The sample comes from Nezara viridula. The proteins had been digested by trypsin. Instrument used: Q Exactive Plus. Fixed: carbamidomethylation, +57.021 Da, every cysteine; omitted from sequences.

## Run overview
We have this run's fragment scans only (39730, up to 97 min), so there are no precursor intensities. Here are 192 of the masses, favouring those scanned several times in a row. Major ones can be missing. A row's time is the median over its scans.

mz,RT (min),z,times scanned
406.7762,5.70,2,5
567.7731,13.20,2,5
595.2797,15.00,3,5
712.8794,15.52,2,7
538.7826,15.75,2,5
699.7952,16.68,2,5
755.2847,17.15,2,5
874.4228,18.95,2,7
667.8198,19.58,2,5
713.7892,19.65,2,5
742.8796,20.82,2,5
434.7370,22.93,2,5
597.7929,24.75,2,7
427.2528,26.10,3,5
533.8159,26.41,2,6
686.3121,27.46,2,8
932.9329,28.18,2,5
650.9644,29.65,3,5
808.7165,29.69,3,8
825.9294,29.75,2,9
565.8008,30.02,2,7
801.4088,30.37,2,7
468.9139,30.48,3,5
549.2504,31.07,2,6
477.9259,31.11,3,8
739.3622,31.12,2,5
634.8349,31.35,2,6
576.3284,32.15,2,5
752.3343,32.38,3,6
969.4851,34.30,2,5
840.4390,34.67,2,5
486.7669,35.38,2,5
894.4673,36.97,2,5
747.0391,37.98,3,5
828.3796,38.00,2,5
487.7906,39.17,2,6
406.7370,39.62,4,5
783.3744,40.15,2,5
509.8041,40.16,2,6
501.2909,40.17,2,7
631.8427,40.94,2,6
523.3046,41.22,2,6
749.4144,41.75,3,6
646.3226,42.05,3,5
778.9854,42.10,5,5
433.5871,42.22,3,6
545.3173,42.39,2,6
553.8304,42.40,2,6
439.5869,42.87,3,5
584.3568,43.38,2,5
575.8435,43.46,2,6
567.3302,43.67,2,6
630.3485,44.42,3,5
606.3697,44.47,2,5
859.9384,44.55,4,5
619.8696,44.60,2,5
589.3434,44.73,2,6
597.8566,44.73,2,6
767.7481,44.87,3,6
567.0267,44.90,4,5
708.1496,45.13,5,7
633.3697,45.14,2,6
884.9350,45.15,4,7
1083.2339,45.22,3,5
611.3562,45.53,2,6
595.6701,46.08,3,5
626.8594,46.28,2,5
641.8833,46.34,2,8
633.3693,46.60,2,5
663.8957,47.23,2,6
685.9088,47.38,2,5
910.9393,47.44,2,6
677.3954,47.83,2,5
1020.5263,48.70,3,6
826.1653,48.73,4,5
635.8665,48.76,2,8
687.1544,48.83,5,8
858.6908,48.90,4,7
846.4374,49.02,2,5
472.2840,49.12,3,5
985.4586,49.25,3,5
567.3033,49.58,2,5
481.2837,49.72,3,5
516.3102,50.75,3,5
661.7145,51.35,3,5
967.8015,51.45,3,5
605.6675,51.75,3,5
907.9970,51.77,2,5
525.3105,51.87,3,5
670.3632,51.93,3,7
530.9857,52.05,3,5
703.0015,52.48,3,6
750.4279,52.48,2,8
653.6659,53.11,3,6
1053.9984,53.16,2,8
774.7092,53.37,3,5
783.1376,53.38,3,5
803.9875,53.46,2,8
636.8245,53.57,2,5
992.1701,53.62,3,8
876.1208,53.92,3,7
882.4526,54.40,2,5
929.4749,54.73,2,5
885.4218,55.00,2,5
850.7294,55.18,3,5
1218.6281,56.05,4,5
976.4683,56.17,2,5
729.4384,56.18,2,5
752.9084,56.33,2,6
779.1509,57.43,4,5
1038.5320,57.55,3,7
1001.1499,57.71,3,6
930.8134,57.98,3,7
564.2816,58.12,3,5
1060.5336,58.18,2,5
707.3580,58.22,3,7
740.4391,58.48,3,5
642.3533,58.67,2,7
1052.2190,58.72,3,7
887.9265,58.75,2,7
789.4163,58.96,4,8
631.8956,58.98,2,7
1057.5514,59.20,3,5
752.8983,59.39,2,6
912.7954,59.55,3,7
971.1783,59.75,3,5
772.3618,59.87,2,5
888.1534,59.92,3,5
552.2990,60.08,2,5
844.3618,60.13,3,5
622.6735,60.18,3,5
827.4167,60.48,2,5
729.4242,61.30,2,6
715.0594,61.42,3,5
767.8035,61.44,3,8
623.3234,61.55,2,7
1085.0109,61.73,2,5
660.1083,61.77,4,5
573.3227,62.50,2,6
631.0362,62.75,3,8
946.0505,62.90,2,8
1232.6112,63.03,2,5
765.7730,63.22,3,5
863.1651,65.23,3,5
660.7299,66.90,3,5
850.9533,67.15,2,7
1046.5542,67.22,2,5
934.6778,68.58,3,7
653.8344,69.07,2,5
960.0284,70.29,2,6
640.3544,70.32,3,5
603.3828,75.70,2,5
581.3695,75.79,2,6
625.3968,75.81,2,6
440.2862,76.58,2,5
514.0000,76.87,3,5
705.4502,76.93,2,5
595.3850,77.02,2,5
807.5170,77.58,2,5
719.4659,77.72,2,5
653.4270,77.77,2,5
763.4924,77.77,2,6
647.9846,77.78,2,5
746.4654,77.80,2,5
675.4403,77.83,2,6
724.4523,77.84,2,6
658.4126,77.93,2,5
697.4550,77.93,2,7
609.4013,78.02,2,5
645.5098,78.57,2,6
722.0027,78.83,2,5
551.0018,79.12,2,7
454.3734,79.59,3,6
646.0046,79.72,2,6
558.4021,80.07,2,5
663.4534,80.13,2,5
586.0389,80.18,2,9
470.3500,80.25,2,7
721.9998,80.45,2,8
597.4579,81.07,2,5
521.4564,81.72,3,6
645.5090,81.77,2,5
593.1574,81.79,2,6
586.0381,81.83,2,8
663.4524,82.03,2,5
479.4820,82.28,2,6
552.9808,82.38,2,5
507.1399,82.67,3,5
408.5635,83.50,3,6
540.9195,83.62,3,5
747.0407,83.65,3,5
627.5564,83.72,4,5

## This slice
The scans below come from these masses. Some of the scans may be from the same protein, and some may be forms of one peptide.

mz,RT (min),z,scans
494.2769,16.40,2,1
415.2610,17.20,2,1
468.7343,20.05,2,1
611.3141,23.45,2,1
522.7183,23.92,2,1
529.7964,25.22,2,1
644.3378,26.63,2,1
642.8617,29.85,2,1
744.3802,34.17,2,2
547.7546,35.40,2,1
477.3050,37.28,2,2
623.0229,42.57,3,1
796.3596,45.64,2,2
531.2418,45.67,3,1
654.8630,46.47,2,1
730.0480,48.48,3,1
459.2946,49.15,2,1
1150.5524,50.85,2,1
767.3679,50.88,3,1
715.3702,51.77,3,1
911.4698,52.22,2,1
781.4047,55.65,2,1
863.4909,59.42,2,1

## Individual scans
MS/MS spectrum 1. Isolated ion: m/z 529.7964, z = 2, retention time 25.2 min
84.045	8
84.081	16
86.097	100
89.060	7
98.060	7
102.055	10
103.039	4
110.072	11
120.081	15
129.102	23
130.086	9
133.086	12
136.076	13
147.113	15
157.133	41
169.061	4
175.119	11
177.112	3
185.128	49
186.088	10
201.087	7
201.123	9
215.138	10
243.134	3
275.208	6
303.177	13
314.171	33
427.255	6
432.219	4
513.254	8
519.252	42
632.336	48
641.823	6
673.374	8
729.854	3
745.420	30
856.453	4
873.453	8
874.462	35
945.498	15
Ions assigned:
y1	175.119
y2	303.177
y3	432.219
y4	519.252
y5	632.336
y6	745.420
y7	874.462
y8	945.498
b2	185.128
b3	314.171
b4	427.255
y7-H2O	856.453
a2	157.133
AE internal	201.087
LS internal	201.123
EL-CO internal	215.138
EL internal	243.134
E-H2O immonium	84.045
L/I immonium	86.097
E immonium	102.055
Candidates, best first:
* LAELLSEQR 99%

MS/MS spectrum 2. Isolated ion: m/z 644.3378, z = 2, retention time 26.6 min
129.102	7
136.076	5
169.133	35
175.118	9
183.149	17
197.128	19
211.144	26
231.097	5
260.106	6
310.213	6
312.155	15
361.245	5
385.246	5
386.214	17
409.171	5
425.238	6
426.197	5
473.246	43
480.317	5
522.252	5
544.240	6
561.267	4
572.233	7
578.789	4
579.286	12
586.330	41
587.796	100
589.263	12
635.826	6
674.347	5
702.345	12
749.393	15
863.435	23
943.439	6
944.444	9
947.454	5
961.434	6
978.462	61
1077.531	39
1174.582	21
Ions assigned:
y1	175.118
y3	386.214
y4	473.246
y5	586.330
y6	749.393
y7	863.435
y8	978.462
y9	1077.531
y10	1174.582
y10 2+	587.796
b2	211.144
b3	310.213
b4	425.238
b6	702.345
y8-NH3	961.434
y10-H2O 2+	578.789
y10-NH3 2+	579.286
b5-NH3	522.252
a2	183.149
a6	674.347
p-NH3 2+	635.826
PV-CO internal	169.133
PV internal	197.128
PVD internal	312.155
PVDN internal	426.197
PVDNY internal	589.263
Y immonium	136.076
Candidates, best first:
* IPVDNYISPNR 99%

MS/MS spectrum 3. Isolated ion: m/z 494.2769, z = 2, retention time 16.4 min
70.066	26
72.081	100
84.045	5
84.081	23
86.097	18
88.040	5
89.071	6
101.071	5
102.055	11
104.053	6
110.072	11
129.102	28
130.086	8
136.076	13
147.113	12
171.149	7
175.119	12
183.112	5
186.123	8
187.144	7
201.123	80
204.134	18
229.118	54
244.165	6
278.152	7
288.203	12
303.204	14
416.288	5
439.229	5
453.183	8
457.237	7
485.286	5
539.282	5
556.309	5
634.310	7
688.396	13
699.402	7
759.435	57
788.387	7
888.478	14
Ions assigned:
y1	147.113
y2	204.134
y3	303.204
y4	416.288
y7	688.396
y8	759.435
y9	888.478
b2	229.118
y1-H2O	129.102
y1-NH3	130.086
y2-H2O	186.123
a2	201.123
V immonium	72.081
E-H2O immonium	84.045
K-NH3 immonium	84.081
L/I immonium	86.097
E immonium	102.055
Candidates, best first:
* VEAGNTLVGK 99%

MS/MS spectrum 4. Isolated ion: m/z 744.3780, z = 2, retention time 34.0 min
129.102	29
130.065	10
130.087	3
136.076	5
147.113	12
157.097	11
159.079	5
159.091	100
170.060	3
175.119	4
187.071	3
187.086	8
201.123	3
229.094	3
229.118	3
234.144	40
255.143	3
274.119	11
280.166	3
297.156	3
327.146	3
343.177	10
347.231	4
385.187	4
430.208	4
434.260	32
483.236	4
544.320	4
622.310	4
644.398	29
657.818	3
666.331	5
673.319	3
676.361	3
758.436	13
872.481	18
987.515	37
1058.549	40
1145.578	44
Ions assigned:
y1	147.113
y2	234.144
y3	347.231
y4	434.260
y6	644.398
y7	758.436
y8	872.481
y9	987.515
y10	1058.549
y11	1145.578
y12 2+	666.331
b2	157.097
b3	343.177
b4	430.208
y1-NH3	130.087
y12-NH3 2+	657.818
b5-H2O	483.236
a2	129.102
AD internal	187.071
IS internal	201.123
NN internal	229.094
WS internal	274.119
W immonium	159.091
Candidates, best first:
* GVWSADNNPISISK 99%

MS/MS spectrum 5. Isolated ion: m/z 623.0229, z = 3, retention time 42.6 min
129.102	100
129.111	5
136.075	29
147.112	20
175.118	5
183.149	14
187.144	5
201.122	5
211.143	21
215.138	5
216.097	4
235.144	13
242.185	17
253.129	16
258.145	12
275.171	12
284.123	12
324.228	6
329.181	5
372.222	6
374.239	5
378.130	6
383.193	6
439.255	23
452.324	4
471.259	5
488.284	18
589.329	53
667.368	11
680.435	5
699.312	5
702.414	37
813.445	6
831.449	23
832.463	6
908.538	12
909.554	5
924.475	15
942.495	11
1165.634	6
Ions assigned:
y1	147.112
y2	275.171
y3	374.239
y4	488.284
y5	589.329
y6	702.414
y7	831.449
y14 2+	813.445
b2	242.185
b4	452.324
b6	680.435
b8	908.538
b10	1165.634
y1-H2O	129.102
y2-NH3	258.145
y4-NH3	471.259
y8-NH3	942.495
PL-CO internal	183.149
LT-CO internal	187.144
PL internal	211.143
LT internal	215.138
TN internal	216.097
PLL internal	324.228
LTN internal	329.181
PLLD internal	439.255
PLLDLD internal	667.368
Candidates, best first:
* IKPLLDLDQELTNVQK 99%

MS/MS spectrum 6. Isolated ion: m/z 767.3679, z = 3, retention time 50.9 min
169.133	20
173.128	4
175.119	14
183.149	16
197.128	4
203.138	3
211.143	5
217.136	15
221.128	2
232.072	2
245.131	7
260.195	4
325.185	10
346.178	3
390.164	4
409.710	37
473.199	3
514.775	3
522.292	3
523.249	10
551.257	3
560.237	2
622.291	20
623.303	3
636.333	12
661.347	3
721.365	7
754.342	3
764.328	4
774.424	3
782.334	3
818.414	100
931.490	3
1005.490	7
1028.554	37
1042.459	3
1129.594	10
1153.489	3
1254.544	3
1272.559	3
Ions assigned:
y1	175.119
y4	551.257
y5	622.291
y6	721.365
y7	818.414
y7 2+	409.710
y8	931.490
y9	1028.554
y9 2+	514.775
y10	1129.594
b2	245.131
b3	346.178
b7	782.334
b9	1042.459
b11	1272.559
b7-H2O	764.328
b10-H2O	1153.489
b11-H2O	1254.544
a2	217.136
a7	754.342
PV-CO internal	169.133
PL-CO internal	183.149
PV internal	197.128
PL internal	211.143
PYE internal	390.164
Candidates, best first:
* LMTFSDSPYETPLPVANFDR 99%

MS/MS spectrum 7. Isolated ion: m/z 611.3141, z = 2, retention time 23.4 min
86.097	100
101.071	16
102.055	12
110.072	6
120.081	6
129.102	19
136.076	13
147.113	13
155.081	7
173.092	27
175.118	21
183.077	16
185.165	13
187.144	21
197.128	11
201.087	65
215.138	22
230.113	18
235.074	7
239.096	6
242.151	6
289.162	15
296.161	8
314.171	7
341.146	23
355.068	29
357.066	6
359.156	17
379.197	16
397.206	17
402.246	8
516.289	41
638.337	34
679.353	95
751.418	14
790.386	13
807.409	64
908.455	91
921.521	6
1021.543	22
Ions assigned:
y1	175.118
y2	289.162
y3	402.246
y4	516.289
y5	679.353
y6	807.409
y7	908.455
y8	1021.543
b2	201.087
b3	314.171
y6-NH3	790.386
b2-H2O	183.077
b3-H2O	296.161
b4-H2O	397.206
a1	102.055
a2	173.092
LT-CO internal	187.144
LT-H2O internal	197.128
LT internal	215.138
TQ internal	230.113
L/I immonium	86.097
Q immonium	101.071
Y immonium	136.076
Candidates, best first:
* EALTQYNLNR 99%

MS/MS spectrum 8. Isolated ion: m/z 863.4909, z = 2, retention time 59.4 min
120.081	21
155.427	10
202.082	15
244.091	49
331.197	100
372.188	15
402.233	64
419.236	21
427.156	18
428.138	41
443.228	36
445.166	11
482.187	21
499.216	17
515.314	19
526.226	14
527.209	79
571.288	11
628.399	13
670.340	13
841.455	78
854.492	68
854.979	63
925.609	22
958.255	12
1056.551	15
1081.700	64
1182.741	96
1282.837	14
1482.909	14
Ions assigned:
y3	331.197
y4	402.233
y5	515.314
y6	628.399
y9	925.609
y11	1081.700
y12	1182.741
y15	1482.909
b2	244.091
b4	445.166
b4-H2O	427.156
b4-NH3	428.138
b5-H2O	526.226
b5-NH3	527.209
p-H2O 2+	854.492
p-NH3 2+	854.979
SN internal	202.082
NVTG internal	372.188
Candidates, best first:
* QDSNVTGVLALILAPSK 99%

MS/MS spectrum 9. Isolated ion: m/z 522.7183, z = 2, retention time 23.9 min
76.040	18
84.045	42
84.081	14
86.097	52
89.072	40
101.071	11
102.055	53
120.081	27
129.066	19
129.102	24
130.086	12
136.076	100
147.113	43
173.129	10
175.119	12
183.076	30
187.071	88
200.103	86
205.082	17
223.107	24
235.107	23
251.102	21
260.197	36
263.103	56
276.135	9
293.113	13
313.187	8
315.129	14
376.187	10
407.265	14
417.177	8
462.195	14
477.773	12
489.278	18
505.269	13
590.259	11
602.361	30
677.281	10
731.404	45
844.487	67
Ions assigned:
y1	76.040
y2	205.082
b2	129.066
b3	200.103
b4	315.129
b5	462.195
b6	590.259
b7	677.281
y2-H2O	187.071
a2	101.071
E-H2O immonium	84.045
E immonium	102.055
F immonium	120.081
Y immonium	136.076
Candidates, best first:
* AGADFQSYEG 99%
Likely interfering peptide: AQLELSQVR, charge 2, m/z 522.30; its peaks: y1 175.119, b3 313.187, y4 489.278, y5 602.361, y6 731.404, y7 844.487

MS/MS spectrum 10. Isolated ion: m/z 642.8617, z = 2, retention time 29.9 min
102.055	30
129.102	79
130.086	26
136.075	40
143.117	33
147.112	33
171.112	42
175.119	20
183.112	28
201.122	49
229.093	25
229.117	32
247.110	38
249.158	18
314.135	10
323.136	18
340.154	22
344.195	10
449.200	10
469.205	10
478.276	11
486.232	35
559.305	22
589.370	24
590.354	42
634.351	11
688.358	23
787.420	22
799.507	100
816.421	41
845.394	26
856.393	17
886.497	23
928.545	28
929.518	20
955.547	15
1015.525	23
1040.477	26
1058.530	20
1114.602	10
Ions assigned:
y1	147.112
y7	787.420
y8	886.497
y9	1015.525
y10	1114.602
b2	171.112
y1-H2O	129.102
y1-NH3	130.086
a2	143.117
p-NH3 2+	634.351
E immonium	102.055
Candidates, best first:
* AVVEVNQDGLLK 90%

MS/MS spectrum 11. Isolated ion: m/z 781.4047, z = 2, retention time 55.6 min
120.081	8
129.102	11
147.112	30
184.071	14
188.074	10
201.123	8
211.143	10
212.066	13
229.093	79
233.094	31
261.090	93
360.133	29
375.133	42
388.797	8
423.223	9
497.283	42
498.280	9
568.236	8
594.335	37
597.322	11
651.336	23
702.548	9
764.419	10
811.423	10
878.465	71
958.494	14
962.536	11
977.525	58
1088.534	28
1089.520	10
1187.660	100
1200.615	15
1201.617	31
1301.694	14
Ions assigned:
y1	147.112
y3	423.223
y5	651.336
y6	764.419
y7	878.465
y8	977.525
y10	1187.660
y10 2+	594.335
y11	1301.694
b2	261.090
b3	375.133
y1-H2O	129.102
b5-NH3	568.236
a2	233.094
PL internal	211.143
F immonium	120.081
Candidates, best first:
* MENPLVNLDIFEK 90%

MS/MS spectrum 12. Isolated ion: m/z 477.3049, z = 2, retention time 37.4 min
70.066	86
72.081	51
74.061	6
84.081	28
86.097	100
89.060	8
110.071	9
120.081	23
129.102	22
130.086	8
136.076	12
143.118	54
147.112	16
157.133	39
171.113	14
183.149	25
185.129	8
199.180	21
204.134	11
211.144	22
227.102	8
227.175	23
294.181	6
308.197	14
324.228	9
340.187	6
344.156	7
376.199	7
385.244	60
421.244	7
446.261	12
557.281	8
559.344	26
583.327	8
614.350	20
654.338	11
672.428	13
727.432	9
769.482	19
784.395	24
Ions assigned:
y1	147.112
y2	204.134
y4	446.261
y5	559.344
y6	672.428
y7	769.482
y7 2+	385.244
b2	185.129
y1-H2O	129.102
y1-NH3	130.086
a2	157.133
IP-CO internal	183.149
LI-CO internal	199.180
IP internal	211.144
LI internal	227.175
IPL internal	324.228
P immonium	70.066
K-NH3 immonium	84.081
L/I immonium	86.097
Candidates, best first:
* AIPLILEGK 99%

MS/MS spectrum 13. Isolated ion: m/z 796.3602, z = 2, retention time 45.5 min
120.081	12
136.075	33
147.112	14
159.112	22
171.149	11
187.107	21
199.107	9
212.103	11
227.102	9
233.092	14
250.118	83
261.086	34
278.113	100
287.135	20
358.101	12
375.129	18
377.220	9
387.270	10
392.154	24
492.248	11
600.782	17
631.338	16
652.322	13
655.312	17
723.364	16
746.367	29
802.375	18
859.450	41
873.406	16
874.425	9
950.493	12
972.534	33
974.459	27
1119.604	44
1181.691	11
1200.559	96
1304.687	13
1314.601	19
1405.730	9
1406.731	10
Ions assigned:
y1	147.112
y3	377.220
y4	492.248
y5	655.312
y6	802.375
y7	873.406
y8	974.459
y10	1200.559
y10 2+	600.782
y11	1314.601
b2	278.113
b3	392.154
b2-NH3	261.086
b3-NH3	375.129
a2	250.118
PE-CO internal	199.107
NP internal	212.103
PE internal	227.102
F immonium	120.081
Y immonium	136.075
Candidates, best first:
* NYNPETAFYDMVK 99%

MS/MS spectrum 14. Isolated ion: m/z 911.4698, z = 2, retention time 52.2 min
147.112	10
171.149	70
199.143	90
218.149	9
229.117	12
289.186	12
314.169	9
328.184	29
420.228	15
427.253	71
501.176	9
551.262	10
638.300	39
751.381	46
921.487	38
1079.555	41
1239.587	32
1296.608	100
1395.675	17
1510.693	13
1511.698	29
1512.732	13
Ions assigned:
y1	147.112
y2	218.149
y3	289.186
y4	420.228
y5	551.262
y6	638.300
y7	751.381
y9	921.487
y11	1079.555
y12	1239.587
y13	1296.608
y14	1395.675
y15	1510.693
b2	199.143
b4	427.253
a2	171.149
LD internal	229.117
VLD internal	328.184
Candidates, best first:
* VVLDVGCGTGILSMMAAK 99%

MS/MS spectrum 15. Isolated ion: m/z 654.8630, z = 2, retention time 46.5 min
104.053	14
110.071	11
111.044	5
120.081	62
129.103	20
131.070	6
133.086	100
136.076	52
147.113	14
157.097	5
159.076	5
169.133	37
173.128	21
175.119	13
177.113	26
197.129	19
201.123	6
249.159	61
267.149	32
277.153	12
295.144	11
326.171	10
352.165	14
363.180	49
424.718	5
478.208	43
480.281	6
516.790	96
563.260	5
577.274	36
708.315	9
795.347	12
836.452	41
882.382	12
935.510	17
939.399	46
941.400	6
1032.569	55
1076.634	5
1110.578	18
Ions assigned:
y1	147.113
y4	480.281
y7	836.452
y8	935.510
y9	1032.569
y9 2+	516.790
b2	277.153
y1-H2O	129.103
a2	249.159
PV-CO internal	169.133
PV internal	197.129
PVE internal	326.171
F immonium	120.081
Y immonium	136.076
Candidates, best first:
* LYPVENIFSVK 90%

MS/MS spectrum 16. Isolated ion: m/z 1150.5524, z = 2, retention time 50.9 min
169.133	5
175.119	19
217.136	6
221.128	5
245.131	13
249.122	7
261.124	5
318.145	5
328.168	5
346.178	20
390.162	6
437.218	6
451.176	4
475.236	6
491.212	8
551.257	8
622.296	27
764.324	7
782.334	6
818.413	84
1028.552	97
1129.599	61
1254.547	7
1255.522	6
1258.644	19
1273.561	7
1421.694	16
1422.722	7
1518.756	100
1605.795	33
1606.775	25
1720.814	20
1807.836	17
Same neutral mass as scan 6, in a different charge state and at about the same time. Recurring here: that scan's b3, b7, y1, y4, y5, y7, y9 and y10.
Ions assigned:
y1	175.119
y3	437.218
y4	551.257
y5	622.296
y7	818.413
y9	1028.552
y10	1129.599
y11	1258.644
y12	1421.694
y13	1518.756
y14	1605.795
y15	1720.814
y16	1807.836
b2	245.131
b3	346.178
b7	782.334
b3-H2O	328.168
b4-H2O	475.236
b7-H2O	764.324
b11-H2O	1254.547
a2	217.136
TF-CO internal	221.128
TF internal	249.122
PY internal	261.124
PYE internal	390.162
PYET internal	491.212
Candidates, best first:
* LMTFSDSPYETPLPVANFDR 99%

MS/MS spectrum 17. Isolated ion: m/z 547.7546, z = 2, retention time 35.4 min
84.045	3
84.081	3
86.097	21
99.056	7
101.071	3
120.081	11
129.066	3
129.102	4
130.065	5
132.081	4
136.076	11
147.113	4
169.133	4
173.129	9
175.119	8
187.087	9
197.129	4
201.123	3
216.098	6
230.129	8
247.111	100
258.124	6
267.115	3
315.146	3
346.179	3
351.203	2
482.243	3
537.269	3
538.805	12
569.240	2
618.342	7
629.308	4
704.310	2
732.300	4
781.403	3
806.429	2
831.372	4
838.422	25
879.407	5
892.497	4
Ions assigned:
y1	147.113
y3	351.203
y4	482.243
y5	629.308
y7	879.407
b2	216.098
y1-H2O	129.102
K-NH3 immonium	84.081
F immonium	120.081
Y immonium	136.076
Candidates, best first:
* TNSYFMGFK 90%
Likely interfering peptide: AWGYAMQLR, charge 2, m/z 548.27; its peaks: y1 175.119, b2 258.124, b3 315.146, y5 618.342, y6 781.403, y7 838.422

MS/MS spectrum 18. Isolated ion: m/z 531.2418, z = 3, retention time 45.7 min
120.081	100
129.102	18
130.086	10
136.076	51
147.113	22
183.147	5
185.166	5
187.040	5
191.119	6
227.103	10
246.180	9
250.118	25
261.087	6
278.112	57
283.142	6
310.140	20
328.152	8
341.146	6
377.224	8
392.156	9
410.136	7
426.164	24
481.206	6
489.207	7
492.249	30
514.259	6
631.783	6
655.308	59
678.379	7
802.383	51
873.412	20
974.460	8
The same neutral mass as scan 13, in a different charge state and at about the same time. The peaks in common include scan 13's b3, y1, y3, y4, y5, y6, y7 and y8.
Ions assigned:
y1	147.113
y2	246.180
y3	377.224
y4	492.249
y5	655.308
y6	802.383
y7	873.412
y8	974.460
b2	278.112
b3	392.156
b4	489.207
y1-H2O	129.102
y1-NH3	130.086
b2-NH3	261.087
a2	250.118
PE internal	227.103
PET-H2O internal	310.140
PET internal	328.152
NPE internal	341.146
YDM internal	410.136
FYD internal	426.164
F immonium	120.081
Y immonium	136.076
Candidates, best first:
* NYNPETAFYDMVK 99%

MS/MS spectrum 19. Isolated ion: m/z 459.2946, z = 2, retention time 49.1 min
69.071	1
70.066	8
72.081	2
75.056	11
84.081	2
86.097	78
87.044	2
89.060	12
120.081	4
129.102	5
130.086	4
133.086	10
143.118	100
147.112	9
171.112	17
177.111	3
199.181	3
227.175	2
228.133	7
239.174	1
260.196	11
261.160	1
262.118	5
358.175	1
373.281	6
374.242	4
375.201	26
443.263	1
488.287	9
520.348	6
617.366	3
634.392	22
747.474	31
Ions assigned:
y1	147.112
y2	260.196
y3	373.281
y4	520.348
y5	634.392
y6	747.474
y6 2+	374.242
b2	171.112
y1-H2O	129.102
y1-NH3	130.086
y5-NH3	617.366
a2	143.118
II-CO internal	199.181
II internal	227.175
IN internal	228.133
FI internal	261.160
NF internal	262.118
INF internal	375.201
IINF internal	488.287
K-NH3 immonium	84.081
L/I immonium	86.097
F immonium	120.081
Candidates, best first:
* GIINFILK 99%

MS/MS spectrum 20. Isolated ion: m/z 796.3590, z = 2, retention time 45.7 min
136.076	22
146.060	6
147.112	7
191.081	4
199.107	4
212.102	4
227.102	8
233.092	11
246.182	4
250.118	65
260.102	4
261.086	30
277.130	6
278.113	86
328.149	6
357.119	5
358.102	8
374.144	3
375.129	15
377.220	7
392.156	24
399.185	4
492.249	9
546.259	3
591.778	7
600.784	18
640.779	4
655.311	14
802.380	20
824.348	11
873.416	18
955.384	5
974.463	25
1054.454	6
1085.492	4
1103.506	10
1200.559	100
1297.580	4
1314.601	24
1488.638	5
The same neutral mass as scan 18, at another charge and at about the same time. Recurring here: scan 18's y1, y2, y3, y4, y5, y6, y7 and y8.
Ions assigned:
y1	147.112
y2	246.182
y3	377.220
y4	492.249
y5	655.311
y6	802.380
y7	873.416
y8	974.463
y9	1103.506
y10	1200.559
y10 2+	600.784
y11	1314.601
b2	278.113
b3	392.156
y9-H2O	1085.492
y10-H2O 2+	591.778
y11-NH3	1297.580
b2-H2O	260.102
b2-NH3	261.086
b3-H2O	374.144
b3-NH3	375.129
a2	250.118
PE-CO internal	199.107
NP internal	212.102
PE internal	227.102
PET internal	328.149
PETA internal	399.185
PETAF internal	546.259
Y immonium	136.076
Candidates, best first:
* NYNPETAFYDMVK 99%

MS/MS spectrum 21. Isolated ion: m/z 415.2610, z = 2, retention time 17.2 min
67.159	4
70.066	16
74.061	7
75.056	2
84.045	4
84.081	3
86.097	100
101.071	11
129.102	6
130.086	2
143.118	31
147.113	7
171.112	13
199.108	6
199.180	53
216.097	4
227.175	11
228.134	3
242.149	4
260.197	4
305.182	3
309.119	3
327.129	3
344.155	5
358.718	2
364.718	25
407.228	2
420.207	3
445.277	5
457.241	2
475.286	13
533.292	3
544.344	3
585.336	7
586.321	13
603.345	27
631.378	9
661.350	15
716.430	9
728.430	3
Ions assigned:
y1	147.113
y2	260.197
y4	475.286
y5	603.345
y6	716.430
y6 2+	358.718
b2	227.175
y1-H2O	129.102
y1-NH3	130.086
y5-H2O	585.336
y5-NH3	586.321
a2	199.180
QS internal	216.097
LQ internal	242.149
QSQ internal	344.155
LQSQ internal	457.241
Q-NH3 immonium	84.045
K-NH3 immonium	84.081
L/I immonium	86.097
Q immonium	101.071
Candidates, best first:
* LLQSQIK 99%

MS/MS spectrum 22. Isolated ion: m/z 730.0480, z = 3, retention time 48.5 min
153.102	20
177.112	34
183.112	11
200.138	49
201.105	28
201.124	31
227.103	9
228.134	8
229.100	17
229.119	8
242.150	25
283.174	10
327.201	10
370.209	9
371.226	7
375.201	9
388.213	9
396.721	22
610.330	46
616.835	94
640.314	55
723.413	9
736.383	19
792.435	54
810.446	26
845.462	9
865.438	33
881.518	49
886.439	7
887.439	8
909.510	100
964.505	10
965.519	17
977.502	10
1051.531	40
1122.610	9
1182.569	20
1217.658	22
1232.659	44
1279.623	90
Ions assigned:
y6	736.383
y8	964.505
y9	1051.531
y10	1182.569
y11	1279.623
y11 2+	640.314
b5	610.330
b6	723.413
b7	810.446
b8	909.510
y2-H2O	200.138
y2-NH3	201.124
b7-H2O	792.435
b7-H2O 2+	396.721
a8	881.518
PM-CO internal	201.105
PM internal	229.100
VE internal	229.119
Candidates, best first:
* RIPNEISVPMSVEFEELAK 99%

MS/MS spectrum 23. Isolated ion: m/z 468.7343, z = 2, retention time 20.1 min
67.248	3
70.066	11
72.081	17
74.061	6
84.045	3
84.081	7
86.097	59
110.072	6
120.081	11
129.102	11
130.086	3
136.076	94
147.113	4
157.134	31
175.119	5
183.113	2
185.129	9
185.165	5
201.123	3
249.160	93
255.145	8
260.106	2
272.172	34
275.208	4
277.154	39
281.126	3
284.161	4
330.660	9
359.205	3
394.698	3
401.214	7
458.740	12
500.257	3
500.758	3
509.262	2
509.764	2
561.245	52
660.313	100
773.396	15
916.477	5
Ions assigned:
y1	175.119
y2	272.172
y3	401.214
y4	561.245
y4 2+	281.126
y5	660.313
y5 2+	330.660
y6	773.396
b2	277.154
y2-NH3	255.145
a2	249.160
VC internal	260.106
P immonium	70.066
V immonium	72.081
E-H2O immonium	84.045
L/I immonium	86.097
Y immonium	136.076
Candidates, best first:
* YLVCEPR 99%

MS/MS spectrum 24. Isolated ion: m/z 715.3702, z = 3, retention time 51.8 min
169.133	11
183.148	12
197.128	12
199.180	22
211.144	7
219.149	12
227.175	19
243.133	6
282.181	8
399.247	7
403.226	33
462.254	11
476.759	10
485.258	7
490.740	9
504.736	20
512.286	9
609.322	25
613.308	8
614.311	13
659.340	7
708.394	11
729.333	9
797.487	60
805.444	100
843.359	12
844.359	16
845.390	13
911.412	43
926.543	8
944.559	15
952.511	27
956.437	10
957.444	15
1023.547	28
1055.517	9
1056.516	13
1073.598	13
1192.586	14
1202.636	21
Ions assigned:
y4	462.254
y5	609.322
y6	708.394
y7	805.444
y7 2+	403.226
y8	952.511
y8 2+	476.759
y9	1023.547
b7	911.412
b8 2+	504.736
b10	1192.586
a2	219.149
PV-CO internal	169.133
PL-CO internal	183.148
PV internal	197.128
PL internal	211.144
PLA internal	282.181
PVFSVE internal	659.340
Candidates, best first:
* VFDKEEYPLAFPVFSVEK 90%

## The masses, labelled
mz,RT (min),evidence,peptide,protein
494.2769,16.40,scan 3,VEAGNTLVGK,type I protein arginine methyltransferase (A0A9P0EBB3)
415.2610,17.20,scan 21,LLQSQIK,Mitochondrial cytochrome c oxidase subunit VIc/VIIs domain-containing protein (A0A9P0EF77)
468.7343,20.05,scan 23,YLVCEPR,Mitochondrial cytochrome c oxidase subunit VIc/VIIs domain-containing protein (A0A9P0EF77)
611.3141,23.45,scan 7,EALTQYNLNR,Nuclear pore membrane glycoprotein 210 (A0A9P0E2C4)
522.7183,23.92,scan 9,AGADFQSYEG,Mitochondrial cytochrome c oxidase subunit VIc/VIIs domain-containing protein (A0A9P0EF77)
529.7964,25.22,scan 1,LAELLSEQR,Matrin-type domain-containing protein (A0A9P0HJE9)
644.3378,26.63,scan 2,IPVDNYISPNR,Nuclear pore membrane glycoprotein 210 (A0A9P0E2C4)
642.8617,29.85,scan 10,AVVEVNQDGLLK,Nuclear pore membrane glycoprotein 210 (A0A9P0E2C4)
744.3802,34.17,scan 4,GVWSADNNPISISK,Nuclear pore membrane glycoprotein 210 (A0A9P0E2C4)
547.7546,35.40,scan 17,TNSYFMGFK,type I protein arginine methyltransferase (A0A9P0EBB3)
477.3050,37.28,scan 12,AIPLILEGK,RNA helicase (A0A9P0E3B6)
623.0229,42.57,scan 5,IKPLLDLDQELTNVQK,Matrin-type domain-containing protein (A0A9P0HJE9)
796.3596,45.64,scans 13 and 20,NYNPETAFYDMVK,Mitochondrial cytochrome c oxidase subunit VIc/VIIs domain-containing protein (A0A9P0EF77)
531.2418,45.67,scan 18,NYNPETAFYDMVK,Mitochondrial cytochrome c oxidase subunit VIc/VIIs domain-containing protein (A0A9P0EF77)
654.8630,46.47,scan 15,LYPVENIFSVK,Nuclear pore membrane glycoprotein 210 (A0A9P0E2C4)
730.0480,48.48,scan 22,RIPNEISVPMSVEFEELAK,Matrin-type domain-containing protein (A0A9P0HJE9)
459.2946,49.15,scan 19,GIINFILK,Nuclear pore membrane glycoprotein 210 (A0A9P0E2C4)
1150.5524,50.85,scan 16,LMTFSDSPYETPLPVANFDR,Nuclear pore membrane glycoprotein 210 (A0A9P0E2C4)
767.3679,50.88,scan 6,LMTFSDSPYETPLPVANFDR,Nuclear pore membrane glycoprotein 210 (A0A9P0E2C4)
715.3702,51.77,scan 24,VFDKEEYPLAFPVFSVEK,Nuclear pore membrane glycoprotein 210 (A0A9P0E2C4)
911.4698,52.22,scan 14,VVLDVGCGTGILSMMAAK,type I protein arginine methyltransferase (A0A9P0EBB3)
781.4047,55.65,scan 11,MENPLVNLDIFEK,RNA helicase (A0A9P0E3B6)
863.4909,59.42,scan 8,QDSNVTGVLALILAPSK,RNA helicase (A0A9P0E3B6)

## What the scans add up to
- Scans 1, 5 and 22: 3 peptides of Matrin-type domain-containing protein (NEZAVI_LOCUS12281, A0A9P0HJE9). These scans cover residues 97-115, 200-215 and 329-337 of its 501 residues.
- Scans 2, 4, 6, 7, 10, 15, 16, 19 and 24: 8 peptides of Nuclear pore membrane glycoprotein 210 (NEZAVI_LOCUS296, A0A9P0E2C4). These scans cover residues 179-198, 478-489, 834-843, 970-987, 1015-1022, 1440-1450, 1470-1483 and 1585-1595 of its 1851 residues.
- Scans 3, 14 and 17: 3 peptides of type I protein arginine methyltransferase (NEZAVI_LOCUS4003, A0A9P0EBB3). These scans cover residues 224-241, 345-353 and 457-466 of its 495 residues.
- Scans 8, 11 and 12: 3 peptides of RNA helicase (NEZAVI_LOCUS2554, A0A9P0E3B6). These scans cover residues 41-49, 78-94 and 533-545 of its 572 residues.
- Scans 9, 13, 18, 20, 21 and 23: 4 peptides of Mitochondrial cytochrome c oxidase subunit VIc/VIIs domain-containing protein (NEZAVI_LOCUS3465, A0A9P0EF77). These scans cover residues 16-22, 41-47 and 57-79 of its 79 residues.